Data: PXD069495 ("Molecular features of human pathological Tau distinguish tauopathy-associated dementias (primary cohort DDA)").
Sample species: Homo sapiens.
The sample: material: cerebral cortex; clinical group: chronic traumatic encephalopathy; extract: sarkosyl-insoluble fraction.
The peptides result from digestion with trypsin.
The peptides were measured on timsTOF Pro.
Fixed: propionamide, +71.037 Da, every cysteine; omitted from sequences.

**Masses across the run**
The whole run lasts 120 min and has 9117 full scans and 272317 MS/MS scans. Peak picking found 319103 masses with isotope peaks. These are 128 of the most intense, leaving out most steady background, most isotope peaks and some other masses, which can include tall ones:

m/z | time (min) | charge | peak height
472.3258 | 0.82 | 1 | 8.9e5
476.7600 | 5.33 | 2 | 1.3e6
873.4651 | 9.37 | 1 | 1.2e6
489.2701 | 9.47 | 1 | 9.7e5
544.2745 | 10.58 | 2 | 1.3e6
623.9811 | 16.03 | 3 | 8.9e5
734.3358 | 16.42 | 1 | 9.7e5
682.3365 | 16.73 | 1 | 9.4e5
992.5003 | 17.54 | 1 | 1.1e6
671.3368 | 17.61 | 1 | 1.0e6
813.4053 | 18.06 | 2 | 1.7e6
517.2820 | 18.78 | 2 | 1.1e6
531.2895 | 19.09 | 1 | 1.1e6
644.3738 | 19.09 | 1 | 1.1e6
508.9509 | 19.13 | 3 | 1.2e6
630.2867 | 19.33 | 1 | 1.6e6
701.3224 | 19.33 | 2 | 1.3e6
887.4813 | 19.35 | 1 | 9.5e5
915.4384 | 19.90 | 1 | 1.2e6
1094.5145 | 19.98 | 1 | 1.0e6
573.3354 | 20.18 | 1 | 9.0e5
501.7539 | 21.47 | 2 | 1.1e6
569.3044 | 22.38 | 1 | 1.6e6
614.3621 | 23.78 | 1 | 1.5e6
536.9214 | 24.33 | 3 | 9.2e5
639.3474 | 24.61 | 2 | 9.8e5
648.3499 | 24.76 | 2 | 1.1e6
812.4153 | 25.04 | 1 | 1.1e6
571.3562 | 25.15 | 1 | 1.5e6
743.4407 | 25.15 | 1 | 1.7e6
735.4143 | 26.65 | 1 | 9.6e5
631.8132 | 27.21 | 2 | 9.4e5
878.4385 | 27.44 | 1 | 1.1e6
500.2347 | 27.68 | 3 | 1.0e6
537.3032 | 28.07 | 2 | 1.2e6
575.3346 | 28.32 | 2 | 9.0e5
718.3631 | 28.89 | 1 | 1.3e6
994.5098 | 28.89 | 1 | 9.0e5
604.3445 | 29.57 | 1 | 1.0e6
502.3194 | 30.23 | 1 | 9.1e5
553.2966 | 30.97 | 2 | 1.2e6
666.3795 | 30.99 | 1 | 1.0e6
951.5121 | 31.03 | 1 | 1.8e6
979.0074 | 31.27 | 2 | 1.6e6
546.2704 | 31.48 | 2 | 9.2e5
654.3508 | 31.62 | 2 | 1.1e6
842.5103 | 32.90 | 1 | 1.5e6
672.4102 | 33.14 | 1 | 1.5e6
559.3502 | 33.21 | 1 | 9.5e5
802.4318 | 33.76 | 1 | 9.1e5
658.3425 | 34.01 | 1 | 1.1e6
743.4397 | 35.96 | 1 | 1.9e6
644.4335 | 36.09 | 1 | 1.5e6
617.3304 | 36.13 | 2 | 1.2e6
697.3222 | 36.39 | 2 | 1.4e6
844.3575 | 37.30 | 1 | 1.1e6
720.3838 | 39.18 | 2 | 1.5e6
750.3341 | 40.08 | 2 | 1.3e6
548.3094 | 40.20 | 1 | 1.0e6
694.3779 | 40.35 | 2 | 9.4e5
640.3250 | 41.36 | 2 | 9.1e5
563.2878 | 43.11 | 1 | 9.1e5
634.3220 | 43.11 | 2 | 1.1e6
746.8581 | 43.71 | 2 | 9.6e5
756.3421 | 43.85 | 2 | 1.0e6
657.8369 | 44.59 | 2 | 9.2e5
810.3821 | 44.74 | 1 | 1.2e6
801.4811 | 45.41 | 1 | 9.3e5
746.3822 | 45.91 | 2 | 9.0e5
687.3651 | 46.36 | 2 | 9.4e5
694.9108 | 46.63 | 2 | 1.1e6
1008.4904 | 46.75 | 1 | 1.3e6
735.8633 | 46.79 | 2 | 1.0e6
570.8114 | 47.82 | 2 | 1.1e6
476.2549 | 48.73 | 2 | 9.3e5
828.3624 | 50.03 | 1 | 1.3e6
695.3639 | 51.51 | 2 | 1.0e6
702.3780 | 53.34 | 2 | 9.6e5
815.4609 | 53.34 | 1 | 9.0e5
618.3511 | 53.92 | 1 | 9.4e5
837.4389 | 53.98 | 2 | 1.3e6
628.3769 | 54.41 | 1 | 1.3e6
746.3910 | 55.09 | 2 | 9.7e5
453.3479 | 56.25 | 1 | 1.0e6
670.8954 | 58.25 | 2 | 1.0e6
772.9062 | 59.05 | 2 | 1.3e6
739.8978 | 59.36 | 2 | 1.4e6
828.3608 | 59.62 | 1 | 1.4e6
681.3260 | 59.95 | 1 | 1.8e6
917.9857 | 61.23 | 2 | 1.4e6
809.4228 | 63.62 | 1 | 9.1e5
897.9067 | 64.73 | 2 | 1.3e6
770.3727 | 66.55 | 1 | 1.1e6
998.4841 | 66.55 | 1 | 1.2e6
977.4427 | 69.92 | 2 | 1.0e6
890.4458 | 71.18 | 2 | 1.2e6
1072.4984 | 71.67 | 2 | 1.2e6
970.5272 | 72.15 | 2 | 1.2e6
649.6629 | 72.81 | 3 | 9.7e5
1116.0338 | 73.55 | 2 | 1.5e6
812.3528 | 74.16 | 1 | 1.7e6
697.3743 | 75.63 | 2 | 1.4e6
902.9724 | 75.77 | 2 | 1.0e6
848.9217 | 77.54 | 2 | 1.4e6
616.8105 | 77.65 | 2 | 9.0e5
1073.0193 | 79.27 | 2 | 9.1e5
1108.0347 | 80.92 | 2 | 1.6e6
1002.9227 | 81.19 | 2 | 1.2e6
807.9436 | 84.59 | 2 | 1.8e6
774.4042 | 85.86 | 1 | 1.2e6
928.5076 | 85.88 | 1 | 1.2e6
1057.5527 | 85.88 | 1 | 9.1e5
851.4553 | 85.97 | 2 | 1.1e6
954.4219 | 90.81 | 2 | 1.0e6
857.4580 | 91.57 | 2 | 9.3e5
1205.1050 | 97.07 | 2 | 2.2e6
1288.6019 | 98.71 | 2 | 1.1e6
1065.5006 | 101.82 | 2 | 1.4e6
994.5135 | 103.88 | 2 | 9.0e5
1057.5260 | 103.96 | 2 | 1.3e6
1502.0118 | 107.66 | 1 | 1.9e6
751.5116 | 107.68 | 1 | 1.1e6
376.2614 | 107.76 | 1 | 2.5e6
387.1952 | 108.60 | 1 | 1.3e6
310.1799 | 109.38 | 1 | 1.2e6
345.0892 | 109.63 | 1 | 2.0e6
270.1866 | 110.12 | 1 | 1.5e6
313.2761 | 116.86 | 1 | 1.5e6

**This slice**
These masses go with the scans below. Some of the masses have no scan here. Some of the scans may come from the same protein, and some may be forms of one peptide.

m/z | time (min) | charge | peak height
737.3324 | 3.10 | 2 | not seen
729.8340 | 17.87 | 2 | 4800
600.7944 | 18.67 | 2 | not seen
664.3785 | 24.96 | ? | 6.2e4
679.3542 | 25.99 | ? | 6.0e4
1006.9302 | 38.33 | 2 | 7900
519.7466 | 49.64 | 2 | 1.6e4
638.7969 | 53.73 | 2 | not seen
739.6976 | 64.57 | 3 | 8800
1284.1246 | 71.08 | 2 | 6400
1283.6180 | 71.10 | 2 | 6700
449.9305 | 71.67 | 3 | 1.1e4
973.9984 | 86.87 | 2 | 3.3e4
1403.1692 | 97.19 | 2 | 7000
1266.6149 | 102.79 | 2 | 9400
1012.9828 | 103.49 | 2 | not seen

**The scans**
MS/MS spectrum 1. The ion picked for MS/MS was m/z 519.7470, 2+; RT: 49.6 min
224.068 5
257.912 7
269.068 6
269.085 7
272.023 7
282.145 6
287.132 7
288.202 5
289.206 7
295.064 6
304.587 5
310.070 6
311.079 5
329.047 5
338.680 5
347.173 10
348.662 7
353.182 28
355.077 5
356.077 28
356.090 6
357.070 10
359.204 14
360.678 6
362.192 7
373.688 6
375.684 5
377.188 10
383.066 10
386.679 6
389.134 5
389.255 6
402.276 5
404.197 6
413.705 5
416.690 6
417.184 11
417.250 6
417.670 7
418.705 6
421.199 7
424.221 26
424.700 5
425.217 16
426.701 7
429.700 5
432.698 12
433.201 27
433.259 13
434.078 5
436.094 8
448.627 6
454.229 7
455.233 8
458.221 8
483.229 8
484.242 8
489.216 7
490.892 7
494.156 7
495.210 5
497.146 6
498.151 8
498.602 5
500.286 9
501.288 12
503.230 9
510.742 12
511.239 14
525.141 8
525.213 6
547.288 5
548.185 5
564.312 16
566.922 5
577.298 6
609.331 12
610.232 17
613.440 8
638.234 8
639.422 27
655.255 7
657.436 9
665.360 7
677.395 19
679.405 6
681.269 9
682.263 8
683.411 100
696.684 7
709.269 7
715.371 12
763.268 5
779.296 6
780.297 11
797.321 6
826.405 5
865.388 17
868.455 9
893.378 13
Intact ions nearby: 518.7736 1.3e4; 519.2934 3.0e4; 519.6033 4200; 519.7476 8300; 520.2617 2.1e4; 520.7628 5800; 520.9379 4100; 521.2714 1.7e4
Best hit: unidentified

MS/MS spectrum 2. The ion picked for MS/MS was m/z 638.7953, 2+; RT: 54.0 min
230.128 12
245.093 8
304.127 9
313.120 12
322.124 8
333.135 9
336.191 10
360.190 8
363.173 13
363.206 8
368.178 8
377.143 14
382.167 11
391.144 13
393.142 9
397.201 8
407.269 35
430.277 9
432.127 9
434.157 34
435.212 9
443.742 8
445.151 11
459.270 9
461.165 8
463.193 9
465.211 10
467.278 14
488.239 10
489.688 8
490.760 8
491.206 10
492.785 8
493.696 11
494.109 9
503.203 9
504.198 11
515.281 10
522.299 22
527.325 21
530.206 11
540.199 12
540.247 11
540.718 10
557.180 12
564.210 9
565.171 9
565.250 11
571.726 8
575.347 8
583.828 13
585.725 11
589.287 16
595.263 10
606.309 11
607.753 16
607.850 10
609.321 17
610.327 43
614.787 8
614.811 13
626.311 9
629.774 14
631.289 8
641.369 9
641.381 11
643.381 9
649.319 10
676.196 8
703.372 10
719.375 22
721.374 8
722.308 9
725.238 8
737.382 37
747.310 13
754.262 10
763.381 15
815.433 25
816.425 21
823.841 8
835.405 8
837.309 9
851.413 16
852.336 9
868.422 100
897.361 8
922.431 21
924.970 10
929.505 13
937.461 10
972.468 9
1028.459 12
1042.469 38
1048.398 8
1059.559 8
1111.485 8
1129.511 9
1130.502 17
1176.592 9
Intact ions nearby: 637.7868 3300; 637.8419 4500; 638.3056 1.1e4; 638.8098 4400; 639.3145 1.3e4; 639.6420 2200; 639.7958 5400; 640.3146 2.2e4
Best hit: FSCMQSDFLK
Chance of being right: 99%
Next best: none close
Fragment ions:
mz,ion
868.422,y7
1042.469,y8
737.382,y6
407.269,y3
522.299,y4
719.375,y6-18
609.321,y5
851.413,y7-17
629.774,precursor-18^2+
391.144,b3-18
540.199,b4
565.250,y9^2+
1129.511,y9
360.190,y6-18^2+
1111.485,y9-18

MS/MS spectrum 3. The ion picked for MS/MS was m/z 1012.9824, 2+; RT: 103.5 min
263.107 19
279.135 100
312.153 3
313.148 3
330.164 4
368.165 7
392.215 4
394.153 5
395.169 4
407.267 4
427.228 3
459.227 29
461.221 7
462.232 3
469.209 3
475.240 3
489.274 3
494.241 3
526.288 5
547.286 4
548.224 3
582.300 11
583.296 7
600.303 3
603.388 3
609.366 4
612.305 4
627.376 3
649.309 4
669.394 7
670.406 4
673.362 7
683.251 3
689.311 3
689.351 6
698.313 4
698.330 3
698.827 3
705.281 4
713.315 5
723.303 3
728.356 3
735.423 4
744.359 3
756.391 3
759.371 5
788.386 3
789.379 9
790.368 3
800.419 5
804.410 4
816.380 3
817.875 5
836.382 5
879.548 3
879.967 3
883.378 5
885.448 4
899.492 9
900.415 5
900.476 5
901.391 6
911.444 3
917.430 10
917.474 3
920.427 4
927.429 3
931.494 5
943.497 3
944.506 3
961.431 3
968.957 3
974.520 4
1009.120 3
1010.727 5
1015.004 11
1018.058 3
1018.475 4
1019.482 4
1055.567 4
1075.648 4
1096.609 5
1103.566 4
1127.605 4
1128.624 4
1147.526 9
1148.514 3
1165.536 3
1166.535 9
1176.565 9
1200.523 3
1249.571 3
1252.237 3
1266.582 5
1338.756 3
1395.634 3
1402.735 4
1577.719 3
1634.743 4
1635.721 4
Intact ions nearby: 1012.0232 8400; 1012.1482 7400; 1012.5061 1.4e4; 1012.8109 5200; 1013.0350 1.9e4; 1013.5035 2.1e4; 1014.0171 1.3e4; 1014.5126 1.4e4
Best hit: TLDPVFDETFTFYGIPY
Chance of being right: 99%
Next best: none close
Fragment ions:
mz,ion
279.135,y2
459.227,int(DPVF)
917.430,b8
1147.526,b10-18
673.362,b6
759.371,y6
1266.582,b11
526.288,b5
392.215,y3
1019.482,b9 M+1
612.305,y5
1018.475,b9
330.164,b3
1395.634,b12-18
1165.536,b10
312.153,b3-18
788.386,b7
689.311,int(PVFDET)
469.209,int(TFYG)

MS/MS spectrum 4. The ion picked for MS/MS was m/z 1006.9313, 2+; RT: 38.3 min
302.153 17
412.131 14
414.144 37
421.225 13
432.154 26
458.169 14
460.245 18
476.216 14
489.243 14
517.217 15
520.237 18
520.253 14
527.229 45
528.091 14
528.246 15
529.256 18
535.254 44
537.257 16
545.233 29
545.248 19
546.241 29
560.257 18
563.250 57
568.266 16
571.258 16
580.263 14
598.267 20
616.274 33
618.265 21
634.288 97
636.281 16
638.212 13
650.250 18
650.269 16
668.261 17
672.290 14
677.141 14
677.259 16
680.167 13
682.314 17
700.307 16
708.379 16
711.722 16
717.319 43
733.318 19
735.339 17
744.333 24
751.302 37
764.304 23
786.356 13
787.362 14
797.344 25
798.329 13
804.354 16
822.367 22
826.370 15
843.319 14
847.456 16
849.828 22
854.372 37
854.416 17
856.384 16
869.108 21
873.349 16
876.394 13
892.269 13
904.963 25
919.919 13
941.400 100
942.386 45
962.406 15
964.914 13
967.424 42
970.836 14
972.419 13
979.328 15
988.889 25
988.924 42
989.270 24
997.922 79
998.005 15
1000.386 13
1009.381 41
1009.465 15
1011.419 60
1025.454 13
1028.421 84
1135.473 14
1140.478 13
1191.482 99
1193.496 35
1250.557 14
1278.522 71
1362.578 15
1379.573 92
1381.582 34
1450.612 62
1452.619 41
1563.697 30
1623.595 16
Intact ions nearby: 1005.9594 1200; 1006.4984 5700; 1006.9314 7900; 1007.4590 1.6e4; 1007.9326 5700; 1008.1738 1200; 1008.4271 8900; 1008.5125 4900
Best hit: CSSTLATSYSSGDYTDQR
Chance of being right: 99%
Next best: none close
Fragment ions:
mz,ion
941.400,y8
1191.482,y10
634.288,b6
1379.573,y12
1028.421,y9
997.922,precursor-18^2+
1278.522,y11
1450.612,y13
1011.419,y9-17
563.250,b5
535.254,a5
717.319,b7-18
967.424,b9-18
854.372,y7
616.274,b6-18
1563.697,y14
545.233,b5-18
432.154,b4-18
797.344,y6
822.367,b8
735.339,b7
682.314,y5
804.354,b8-18
919.919,y17^2+
876.394,y16^2+

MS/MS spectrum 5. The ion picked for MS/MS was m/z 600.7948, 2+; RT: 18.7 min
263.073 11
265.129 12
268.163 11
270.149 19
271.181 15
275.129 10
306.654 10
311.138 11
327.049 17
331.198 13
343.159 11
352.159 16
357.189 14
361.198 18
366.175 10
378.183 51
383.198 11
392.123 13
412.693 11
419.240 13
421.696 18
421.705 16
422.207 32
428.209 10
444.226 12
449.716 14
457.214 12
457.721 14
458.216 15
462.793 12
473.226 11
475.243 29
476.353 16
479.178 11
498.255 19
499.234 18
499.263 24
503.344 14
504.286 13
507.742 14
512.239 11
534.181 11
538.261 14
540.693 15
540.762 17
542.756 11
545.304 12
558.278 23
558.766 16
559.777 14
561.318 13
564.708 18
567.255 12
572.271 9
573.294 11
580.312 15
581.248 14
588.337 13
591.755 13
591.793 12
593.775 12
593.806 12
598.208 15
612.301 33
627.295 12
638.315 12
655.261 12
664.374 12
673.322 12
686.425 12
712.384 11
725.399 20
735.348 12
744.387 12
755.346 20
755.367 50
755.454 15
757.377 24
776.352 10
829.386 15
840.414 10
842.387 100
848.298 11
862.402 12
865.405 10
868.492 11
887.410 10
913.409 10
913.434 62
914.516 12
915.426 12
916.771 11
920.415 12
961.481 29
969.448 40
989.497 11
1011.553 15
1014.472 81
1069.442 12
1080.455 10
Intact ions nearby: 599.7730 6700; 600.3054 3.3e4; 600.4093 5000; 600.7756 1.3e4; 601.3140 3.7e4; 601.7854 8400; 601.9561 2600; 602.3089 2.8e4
Best hit: SVTASGAEHWR
Chance of being right: 99%
Next best: none close
Fragment ions:
mz,ion
842.387,y7
1014.472,y9
913.434,y8
378.183,y6^2+
755.367,y6
498.255,y3
270.149,b3-18
361.198,y2
421.696,y7^2+
499.234,y9-17^2+
507.742,y9^2+
457.214,y8^2+
627.295,y4
591.793,precursor-18^2+
412.693,y7-18^2+
428.209,b5-18

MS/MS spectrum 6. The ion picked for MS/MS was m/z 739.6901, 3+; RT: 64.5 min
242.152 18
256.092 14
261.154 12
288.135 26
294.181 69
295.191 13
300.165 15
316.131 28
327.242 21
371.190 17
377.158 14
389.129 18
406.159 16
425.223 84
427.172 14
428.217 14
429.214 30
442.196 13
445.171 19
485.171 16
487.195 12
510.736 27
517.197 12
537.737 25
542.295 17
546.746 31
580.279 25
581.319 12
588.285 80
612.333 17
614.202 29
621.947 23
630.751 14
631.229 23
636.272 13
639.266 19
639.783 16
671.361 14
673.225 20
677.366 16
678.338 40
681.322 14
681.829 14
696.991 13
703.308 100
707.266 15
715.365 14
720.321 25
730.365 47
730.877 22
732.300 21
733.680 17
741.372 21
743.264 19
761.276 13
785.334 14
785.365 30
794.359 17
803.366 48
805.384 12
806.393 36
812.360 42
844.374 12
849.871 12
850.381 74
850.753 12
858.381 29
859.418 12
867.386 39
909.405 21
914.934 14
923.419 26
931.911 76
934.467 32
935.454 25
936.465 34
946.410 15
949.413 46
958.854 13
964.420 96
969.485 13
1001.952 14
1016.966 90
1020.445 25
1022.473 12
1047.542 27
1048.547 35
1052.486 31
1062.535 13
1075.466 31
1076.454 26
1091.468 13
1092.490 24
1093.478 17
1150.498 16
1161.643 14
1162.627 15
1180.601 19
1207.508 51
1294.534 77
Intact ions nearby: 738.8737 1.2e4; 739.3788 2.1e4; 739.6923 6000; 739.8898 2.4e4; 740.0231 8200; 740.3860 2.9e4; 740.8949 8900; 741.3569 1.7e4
Best hit: IAGLEQEDLVEAHGTFYTSH
Chance of being right: 99%
Next best: none close
Fragment ions:
mz,ion
1016.966,y18^2+
931.911,y16^2+
803.366,y14^2+
949.413,y8
812.360,y7
867.386,y15^2+
1052.486,y19^2+
858.381,y15-18^2+
510.736,y9^2+
1020.445,y9
741.372,b7
242.152,b3
794.359,y7-18
612.333,b6
733.680,precursor-18^3+
371.190,int(LEQ)
681.829,y12^2+ M+1
681.322,y12^2+
969.485,b9
636.272,y5-18
1022.473,b19-18^2+

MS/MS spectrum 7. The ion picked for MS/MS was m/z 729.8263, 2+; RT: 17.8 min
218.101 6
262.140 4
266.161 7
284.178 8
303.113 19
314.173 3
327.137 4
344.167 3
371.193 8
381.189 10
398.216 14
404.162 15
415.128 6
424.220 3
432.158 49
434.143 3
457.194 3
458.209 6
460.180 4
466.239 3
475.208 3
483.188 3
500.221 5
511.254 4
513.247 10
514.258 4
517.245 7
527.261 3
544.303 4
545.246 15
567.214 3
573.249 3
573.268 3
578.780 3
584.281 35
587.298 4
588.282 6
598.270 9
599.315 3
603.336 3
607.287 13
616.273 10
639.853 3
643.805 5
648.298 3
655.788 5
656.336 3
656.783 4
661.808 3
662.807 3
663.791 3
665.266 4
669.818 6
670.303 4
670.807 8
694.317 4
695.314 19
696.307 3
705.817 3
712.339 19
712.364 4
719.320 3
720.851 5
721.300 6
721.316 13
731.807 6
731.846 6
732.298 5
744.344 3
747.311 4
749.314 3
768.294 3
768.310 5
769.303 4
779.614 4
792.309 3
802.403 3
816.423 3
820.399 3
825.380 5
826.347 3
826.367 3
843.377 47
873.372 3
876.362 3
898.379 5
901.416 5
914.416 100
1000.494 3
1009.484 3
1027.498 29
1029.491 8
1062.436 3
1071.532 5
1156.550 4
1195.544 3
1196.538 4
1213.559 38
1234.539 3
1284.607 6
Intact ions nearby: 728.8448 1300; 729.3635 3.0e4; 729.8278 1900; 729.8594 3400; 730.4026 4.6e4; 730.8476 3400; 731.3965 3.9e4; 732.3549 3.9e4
Best hit: CAGEIAMQAN[+0.9840]NHK
Chance of being right: 98%
Next best: none close
Fragment ions:
mz,ion
914.416,y8
432.158,b4
843.377,y7
1213.559,y11
584.281,y5
1027.498,y9
712.339,y6
303.113,b3
695.314,y6-17
545.246,b5
404.162,a4
398.216,y3
607.287,y11^2+
721.316,precursor-17^2+
513.247,y4
381.189,y3-17
616.273,b6
598.270,b6-18
371.193,int(AGEI)
517.245,a5
266.161,y2-18
588.282,a6
1284.607,y12
1196.538,y11-17
1156.550,y10
514.258,y9^2+
747.311,b7
656.783,b12^2+
1195.544,y11-18
719.320,a7
314.173,int(EIA)
578.780,y10^2+
826.347,y7-17

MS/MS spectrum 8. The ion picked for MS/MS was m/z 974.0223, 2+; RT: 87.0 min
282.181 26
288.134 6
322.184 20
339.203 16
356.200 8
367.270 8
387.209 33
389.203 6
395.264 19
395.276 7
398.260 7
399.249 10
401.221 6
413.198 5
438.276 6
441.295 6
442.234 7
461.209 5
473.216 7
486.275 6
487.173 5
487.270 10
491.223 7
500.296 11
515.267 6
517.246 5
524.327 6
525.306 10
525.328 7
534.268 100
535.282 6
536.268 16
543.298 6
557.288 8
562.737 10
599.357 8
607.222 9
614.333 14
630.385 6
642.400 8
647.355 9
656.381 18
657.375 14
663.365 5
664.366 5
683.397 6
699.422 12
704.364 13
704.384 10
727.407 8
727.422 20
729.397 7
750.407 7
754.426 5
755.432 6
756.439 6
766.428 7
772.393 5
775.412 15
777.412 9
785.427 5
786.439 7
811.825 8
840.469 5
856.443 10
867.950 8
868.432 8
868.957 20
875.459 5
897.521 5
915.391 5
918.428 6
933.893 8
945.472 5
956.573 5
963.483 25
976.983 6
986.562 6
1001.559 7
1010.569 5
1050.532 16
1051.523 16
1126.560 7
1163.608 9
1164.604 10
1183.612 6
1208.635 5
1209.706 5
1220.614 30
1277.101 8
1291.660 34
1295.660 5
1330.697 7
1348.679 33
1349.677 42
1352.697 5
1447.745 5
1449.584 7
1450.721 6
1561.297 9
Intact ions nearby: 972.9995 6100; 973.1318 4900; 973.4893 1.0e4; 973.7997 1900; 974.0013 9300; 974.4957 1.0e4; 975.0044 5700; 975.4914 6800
Best hit: VICLVGAGISTSAGIPDFR
Chance of being right: 99%
Next best: none close
Fragment ions:
mz,ion
534.268,y4
1349.677,y14 M+1
1291.660,y13
1348.679,y14
387.209,b3
1220.614,y12
963.483,y9
727.422,b7
322.184,y2
656.381,b6
1050.532,y10
339.203,int(AGIP)
775.412,y7
704.364,y6
699.422,a7
500.296,b4
1164.604,y11 M+1
1163.608,y11
647.355,y5
599.357,b5
867.950,y17^2+
1330.697,y14-18
766.428,b8-18
401.221,int(ICL)
389.203,int(ISTS)
897.521,b9
517.246,y4-17
1447.745,y15
945.472,y9-18

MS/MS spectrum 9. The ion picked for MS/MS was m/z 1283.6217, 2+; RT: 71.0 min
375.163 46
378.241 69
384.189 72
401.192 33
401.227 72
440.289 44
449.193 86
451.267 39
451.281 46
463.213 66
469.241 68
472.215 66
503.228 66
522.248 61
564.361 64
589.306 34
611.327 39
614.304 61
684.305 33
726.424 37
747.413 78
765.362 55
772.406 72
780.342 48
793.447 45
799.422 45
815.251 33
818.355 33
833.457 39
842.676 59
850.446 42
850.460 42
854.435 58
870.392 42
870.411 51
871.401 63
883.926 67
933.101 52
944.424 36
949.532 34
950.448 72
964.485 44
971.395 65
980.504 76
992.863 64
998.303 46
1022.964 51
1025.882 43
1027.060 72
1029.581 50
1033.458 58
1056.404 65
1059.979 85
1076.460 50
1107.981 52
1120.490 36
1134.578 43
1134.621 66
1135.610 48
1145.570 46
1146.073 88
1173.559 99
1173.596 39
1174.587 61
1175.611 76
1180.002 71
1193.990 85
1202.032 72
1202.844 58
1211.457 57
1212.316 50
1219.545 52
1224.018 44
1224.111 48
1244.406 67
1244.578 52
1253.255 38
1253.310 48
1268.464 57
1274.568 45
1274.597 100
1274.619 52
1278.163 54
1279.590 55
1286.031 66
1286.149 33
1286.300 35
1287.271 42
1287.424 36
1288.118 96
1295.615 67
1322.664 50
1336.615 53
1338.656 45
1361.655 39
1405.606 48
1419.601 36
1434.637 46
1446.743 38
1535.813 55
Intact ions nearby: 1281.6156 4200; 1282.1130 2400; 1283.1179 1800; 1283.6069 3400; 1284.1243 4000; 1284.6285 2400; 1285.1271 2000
Best hit: YGGPPPDSVYSGQQPSVGTEIFVGK
Chance of being right: 90%
Next best: none close
Fragment ions:
mz,ion
472.215,b5
1033.458,b10
1274.619,precursor-18^2+
375.163,b4
793.447,y7
850.460,y8
870.392,b9
833.457,y8-17
1173.596,y23^2+
1446.743,y14
1120.490,b11
949.532,y9
684.305,b7

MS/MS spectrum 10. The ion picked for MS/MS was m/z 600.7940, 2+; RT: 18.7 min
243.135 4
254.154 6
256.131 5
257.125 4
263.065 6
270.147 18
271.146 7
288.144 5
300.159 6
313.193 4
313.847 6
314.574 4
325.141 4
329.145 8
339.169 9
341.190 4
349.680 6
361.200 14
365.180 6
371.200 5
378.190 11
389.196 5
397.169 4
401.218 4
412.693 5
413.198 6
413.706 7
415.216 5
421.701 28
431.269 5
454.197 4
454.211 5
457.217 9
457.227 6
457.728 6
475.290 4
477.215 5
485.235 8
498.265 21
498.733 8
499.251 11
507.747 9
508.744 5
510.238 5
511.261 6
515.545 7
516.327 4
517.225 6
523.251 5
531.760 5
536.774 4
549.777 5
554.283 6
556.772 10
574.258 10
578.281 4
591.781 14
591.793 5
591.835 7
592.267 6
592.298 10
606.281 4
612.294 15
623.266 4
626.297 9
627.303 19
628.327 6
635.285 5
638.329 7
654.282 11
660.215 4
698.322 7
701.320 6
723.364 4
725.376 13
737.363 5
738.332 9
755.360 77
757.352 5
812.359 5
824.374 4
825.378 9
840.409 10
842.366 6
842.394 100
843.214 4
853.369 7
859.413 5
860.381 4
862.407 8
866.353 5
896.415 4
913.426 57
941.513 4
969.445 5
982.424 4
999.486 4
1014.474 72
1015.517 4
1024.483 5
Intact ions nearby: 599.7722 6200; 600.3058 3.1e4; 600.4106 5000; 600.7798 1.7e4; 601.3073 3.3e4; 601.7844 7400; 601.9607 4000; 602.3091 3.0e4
Same precursor as scan 5 and at about the same time. Shared peaks include that scan's y6, y6^2+, y7, y7^2+, y8, y8^2+, y9 and y9^2+.
Best hit: SVTASGAEHWR
Chance of being right: 99%
Next best: none close
Fragment ions:
mz,ion
842.394,y7
755.360,y6
1014.474,y9
913.426,y8
421.701,y7^2+
498.265,y3
627.303,y4
270.147,b3-18
591.781,precursor-18^2+
361.200,y2
378.190,y6^2+
738.332,y6-17
825.378,y7-17
457.217,y8^2+
507.747,y9^2+
498.733,y9-18^2+
485.235,b6-18
592.267,precursor-17^2+
412.693,y7-18^2+
824.374,y7-18
896.415,y8-17

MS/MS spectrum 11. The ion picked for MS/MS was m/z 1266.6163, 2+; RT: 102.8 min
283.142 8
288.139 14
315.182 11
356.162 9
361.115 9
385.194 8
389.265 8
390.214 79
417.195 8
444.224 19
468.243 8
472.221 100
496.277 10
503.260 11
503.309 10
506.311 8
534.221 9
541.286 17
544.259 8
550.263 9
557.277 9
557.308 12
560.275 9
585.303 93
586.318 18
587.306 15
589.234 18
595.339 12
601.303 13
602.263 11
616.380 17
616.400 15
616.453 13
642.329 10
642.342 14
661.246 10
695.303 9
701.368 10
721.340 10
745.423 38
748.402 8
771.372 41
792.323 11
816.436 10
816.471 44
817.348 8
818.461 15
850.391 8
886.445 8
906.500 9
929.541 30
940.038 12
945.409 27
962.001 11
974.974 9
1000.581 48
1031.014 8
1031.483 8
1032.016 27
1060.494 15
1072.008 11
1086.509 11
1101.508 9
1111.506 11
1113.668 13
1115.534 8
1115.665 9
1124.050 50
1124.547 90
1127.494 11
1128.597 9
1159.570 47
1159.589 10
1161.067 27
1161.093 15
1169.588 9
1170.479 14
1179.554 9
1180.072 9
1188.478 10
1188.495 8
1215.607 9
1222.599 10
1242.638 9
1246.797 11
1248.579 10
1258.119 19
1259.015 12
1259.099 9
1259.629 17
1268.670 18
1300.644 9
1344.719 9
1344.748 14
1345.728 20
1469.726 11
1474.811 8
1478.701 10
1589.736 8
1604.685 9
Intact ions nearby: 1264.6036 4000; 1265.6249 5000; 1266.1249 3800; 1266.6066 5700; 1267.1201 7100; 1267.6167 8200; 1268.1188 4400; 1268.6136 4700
Best hit: DVAWLGECDQGCLALAELLGWK
Chance of being right: 99%
Next best: none close
Fragment ions:
mz,ion
472.221,b4
585.303,b5
1124.547,y19^2+ M+1
390.214,y3
1124.050,y19^2+
1000.581,y9
1159.570,y20^2+
816.471,y7
771.372,b7
745.423,y6
929.541,y8
945.409,b8
444.224,a4
1258.119,precursor-17^2+
616.380,y5
288.139,int(CL)
1170.479,b10-18
1344.748,y12
1113.668,y10
557.308,a5
315.182,y2-18
642.329,b6
361.115,int(GEC)
1188.495,b10
1031.014,y18^2+
1115.534,y19-17^2+

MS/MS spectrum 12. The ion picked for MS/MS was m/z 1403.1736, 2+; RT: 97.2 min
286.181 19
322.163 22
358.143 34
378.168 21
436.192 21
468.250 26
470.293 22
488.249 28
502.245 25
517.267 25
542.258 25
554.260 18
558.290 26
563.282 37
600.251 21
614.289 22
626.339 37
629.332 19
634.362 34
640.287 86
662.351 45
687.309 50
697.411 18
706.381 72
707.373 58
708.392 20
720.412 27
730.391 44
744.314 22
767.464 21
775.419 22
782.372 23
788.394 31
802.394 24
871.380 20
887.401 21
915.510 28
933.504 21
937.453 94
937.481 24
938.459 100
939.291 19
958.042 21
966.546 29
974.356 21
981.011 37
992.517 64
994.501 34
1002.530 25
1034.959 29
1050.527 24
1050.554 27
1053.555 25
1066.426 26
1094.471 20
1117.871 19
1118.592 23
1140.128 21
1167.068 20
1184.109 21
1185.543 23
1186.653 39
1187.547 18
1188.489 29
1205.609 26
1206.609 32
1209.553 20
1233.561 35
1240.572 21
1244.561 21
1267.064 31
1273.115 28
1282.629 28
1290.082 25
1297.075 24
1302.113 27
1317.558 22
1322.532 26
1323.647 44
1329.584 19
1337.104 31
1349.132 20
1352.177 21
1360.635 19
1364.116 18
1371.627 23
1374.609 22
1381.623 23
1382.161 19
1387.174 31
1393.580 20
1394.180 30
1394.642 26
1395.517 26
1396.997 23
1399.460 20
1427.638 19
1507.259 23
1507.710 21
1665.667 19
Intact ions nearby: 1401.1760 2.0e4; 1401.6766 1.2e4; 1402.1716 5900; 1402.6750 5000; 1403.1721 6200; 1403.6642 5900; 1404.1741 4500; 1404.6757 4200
Best hit: TTFVNVIASGQFNEDMIPTVGFNM[+15.9949]R via the M+1 peak
Chance of being right: 40%
Next best: TTFVNVIASGQFN[+0.9840]EDMIPTVGFNM[+15.9949]R (20%)
Deamidation and a 13C precursor both add about 1 Da.
Fragment ions (best match):
mz,ion
938.459,y8 M+1
937.453,y8
640.287,y5
662.351,b6
563.282,b5
1118.592,b11
436.192,y3
933.504,b9

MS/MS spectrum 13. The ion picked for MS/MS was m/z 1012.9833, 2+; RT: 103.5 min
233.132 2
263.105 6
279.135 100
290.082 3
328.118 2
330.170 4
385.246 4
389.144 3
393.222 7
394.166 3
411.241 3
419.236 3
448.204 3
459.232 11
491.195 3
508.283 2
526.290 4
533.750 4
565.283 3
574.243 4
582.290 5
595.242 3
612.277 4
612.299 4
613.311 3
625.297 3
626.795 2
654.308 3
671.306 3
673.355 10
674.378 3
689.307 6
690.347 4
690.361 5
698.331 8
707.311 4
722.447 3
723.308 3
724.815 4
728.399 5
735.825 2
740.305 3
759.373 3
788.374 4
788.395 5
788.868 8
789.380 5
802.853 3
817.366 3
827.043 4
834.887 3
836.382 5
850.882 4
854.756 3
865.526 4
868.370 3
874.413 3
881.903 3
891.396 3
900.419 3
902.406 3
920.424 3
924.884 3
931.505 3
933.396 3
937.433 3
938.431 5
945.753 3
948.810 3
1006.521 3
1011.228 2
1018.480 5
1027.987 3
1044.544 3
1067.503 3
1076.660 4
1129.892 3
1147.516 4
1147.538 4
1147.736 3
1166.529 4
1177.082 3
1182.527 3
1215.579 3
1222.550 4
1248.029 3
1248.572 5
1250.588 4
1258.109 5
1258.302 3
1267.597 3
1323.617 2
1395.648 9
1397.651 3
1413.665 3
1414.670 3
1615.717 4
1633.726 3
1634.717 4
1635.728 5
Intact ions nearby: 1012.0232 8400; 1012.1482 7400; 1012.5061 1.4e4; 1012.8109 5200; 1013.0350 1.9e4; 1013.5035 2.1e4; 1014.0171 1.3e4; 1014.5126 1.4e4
Same precursor as scan 3 and at about the same time. The peaks in common include that scan's b3, b5, b6, b7, b9, y2, y5 and y6.
Best hit: TLDPVFDETFTFYGIPY
Chance of being right: 99%
Next best: none close
Fragment ions:
mz,ion
279.135,y2
673.355,b6
1395.648,b12-18
1018.480,b9
1248.572,b11-18
1635.728,b14 M+2
330.170,b3
788.374,b7
1147.538,b10-18
526.290,b5
612.299,y5
1615.717,b14-18
1634.717,b14 M+1
1414.670,b12 M+1
759.373,y6
1633.726,b14
1413.665,b12
508.283,b5-18

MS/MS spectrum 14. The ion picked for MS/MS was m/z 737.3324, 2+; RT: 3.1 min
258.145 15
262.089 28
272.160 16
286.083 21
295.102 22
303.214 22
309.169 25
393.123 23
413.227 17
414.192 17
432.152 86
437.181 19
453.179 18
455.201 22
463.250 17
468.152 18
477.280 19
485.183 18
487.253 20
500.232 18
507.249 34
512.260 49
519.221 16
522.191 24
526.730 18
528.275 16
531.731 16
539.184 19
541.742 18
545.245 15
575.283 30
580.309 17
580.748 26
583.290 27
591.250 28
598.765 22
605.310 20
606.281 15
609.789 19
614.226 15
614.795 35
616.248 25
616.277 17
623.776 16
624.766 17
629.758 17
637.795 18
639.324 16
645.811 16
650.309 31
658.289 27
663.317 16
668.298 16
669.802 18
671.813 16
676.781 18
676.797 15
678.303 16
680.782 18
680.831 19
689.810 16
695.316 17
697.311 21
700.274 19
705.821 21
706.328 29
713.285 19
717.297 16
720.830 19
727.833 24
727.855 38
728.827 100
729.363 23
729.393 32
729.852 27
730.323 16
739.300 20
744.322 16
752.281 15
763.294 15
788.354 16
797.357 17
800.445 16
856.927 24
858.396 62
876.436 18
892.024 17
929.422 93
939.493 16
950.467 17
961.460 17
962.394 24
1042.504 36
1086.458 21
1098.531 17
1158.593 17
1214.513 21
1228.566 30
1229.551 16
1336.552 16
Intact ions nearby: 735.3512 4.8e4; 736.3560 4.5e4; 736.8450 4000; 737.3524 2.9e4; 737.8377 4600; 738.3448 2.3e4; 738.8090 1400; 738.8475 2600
Against scan 7, the neutral mass is about 15.01 Da heavier. Recurring here: scan 7's b4, b5 and b6. Shifted by that mass, divided by the ion's charge: scan 7's y7 to 858.396, y8 to 929.422, y9 to 1042.504, y11 to 1228.566, y11^2+ to 614.795.
Best hit: CAGEIAM[+15.9949]QANNHK
Chance of being right: 99%
Next best: none close
Fragment ions:
mz,ion
728.827,precursor-17^2+
929.422,y8
432.152,b4
858.396,y7
512.260,y4
1042.504,y9
614.795,y11^2+
650.309,y12^2+
1228.566,y11
583.290,y5
962.394,b9
616.277,b6
545.245,b5
606.281,y11-17^2+

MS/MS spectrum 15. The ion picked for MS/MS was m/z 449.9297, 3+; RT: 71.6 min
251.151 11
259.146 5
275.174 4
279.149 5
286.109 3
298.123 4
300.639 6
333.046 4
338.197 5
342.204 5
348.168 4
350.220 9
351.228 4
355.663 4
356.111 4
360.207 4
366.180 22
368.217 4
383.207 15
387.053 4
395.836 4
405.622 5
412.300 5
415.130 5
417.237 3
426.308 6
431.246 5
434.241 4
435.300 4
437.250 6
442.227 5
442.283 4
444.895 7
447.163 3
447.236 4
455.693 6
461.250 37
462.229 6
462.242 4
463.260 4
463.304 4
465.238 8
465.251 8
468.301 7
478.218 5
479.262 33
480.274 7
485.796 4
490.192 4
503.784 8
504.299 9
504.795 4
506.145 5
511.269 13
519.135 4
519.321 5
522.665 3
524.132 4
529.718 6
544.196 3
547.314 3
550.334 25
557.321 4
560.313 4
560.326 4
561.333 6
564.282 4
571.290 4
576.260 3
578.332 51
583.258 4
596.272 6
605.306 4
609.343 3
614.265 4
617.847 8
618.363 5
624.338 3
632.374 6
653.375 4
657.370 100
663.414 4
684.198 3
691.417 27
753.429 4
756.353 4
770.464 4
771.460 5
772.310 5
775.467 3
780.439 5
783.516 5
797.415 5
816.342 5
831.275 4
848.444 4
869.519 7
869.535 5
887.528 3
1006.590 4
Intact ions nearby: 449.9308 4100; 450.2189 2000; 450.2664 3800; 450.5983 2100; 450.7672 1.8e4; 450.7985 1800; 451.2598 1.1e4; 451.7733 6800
Best hit: LDLHVIPVWQK
Chance of being right: 99%
Next best: none close
Fragment ions:
mz,ion
657.370,y5
578.332,b5
461.250,y3
479.262,b4
691.417,b6
550.334,a5
366.180,int(DLH)
383.207,int(PVW)
511.269,int(PVWQ)
350.220,int(LHV)
617.847,y10^2+
869.519,y7
342.204,b3
770.464,y6
1006.590,y8
275.174,y2
753.429,y6-17
560.313,y4
463.304,int(LHVI)
887.528,b8
609.343,y10-17^2+

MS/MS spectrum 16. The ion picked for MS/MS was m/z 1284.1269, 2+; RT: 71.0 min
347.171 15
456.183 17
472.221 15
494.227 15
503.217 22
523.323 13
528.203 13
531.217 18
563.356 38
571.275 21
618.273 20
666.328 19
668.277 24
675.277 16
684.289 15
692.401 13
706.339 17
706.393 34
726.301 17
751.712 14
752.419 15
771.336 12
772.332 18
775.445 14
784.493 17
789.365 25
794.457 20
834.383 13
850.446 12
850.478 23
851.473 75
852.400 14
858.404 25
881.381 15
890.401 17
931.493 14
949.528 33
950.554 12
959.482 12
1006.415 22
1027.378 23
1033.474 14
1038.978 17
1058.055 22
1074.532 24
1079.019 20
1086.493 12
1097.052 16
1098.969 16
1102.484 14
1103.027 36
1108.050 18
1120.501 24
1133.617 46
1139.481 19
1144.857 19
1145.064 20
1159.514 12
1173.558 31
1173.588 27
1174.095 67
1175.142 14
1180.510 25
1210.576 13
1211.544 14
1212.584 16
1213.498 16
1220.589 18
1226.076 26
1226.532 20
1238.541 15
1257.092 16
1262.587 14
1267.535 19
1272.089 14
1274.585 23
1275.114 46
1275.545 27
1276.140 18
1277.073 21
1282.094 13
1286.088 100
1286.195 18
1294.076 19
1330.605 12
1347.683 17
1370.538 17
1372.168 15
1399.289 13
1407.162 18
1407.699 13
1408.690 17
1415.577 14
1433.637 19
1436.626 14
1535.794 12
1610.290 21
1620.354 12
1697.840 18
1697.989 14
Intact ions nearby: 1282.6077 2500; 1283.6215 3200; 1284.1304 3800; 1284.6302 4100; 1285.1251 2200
Best hit: YGGPPPDSVYSGQQPSVGTEIFVGK via the M+1 peak
Chance of being right: 55%
Next best: YGGPPPDSVYSGQQ[+0.9840]PSVGTEIFVGK (25%); YGGPPPDSVYSGQ[+0.9840]QPSVGTEIFVGK (10%)
Fragment ions (best match):
mz,ion
1174.095,y23^2+ M+1
1275.114,precursor-17^2+
1133.617,y11
563.356,y5
949.528,y9
1173.588,y23^2+
1120.501,b11
850.478,y8
1145.064,y22^2+
1433.637,b14
472.221,b5
684.289,b7
852.400,b9-18
1102.484,b11-18
1033.474,b10
775.445,y7-18
692.401,y6
771.336,b8
1159.514,b12-18

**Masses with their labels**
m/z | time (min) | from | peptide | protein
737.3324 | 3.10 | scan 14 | CAGEIAM[+15.9949]QANNHK | PCSK1
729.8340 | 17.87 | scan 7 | CAGEIAMQAN[+0.9840]NHK | PCSK1
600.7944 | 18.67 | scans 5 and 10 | SVTASGAEHWR | SYT11
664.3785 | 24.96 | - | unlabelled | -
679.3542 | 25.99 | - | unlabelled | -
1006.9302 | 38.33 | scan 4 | CSSTLATSYSSGDYTDQR | PCSK1
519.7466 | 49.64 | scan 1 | unlabelled | -
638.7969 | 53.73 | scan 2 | FSCMQSDFLK | SIRT2
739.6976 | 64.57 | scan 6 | IAGLEQEDLVEAHGTFYTSH | SIRT2
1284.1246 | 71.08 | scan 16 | YGGPPPDSVYSGQQPSVGTEIFVGK via the M+1 peak (modification uncertain) | SYNCRIP
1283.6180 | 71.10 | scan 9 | YGGPPPDSVYSGQQPSVGTEIFVGK | SYNCRIP
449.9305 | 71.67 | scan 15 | LDLHVIPVWQK | PCSK1
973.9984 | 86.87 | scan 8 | VICLVGAGISTSAGIPDFR | SIRT2
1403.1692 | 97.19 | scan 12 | TTFVNVIASGQFNEDMIPTVGFNM[+15.9949]R via the M+1 peak (only a guess) | ARL8A, if the peptide is right
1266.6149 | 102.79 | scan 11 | DVAWLGECDQGCLALAELLGWK | SIRT2
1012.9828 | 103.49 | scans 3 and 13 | TLDPVFDETFTFYGIPY | SYT11

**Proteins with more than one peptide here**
- Scans 2, 6, 8 and 11: 4 peptides of NAD-dependent protein deacetylase sirtuin-2 (SIRT2, Q8IXJ6). These scans cover residues 79-97, 175-194, 244-253 and 317-338 of its 389 residues.
- Scans 3, 5, 10 and 13: 2 peptides of Synaptotagmin-11 (SYT11, Q9BT88). These scans cover residues 218-234 and 402-412 of its 431 residues.
- Scans 4, 7, 14 and 15: 3 peptides of Neuroendocrine convertase 1 (PCSK1, P29120). These scans cover residues 144-154, 212-224 and 347-364 of its 753 residues.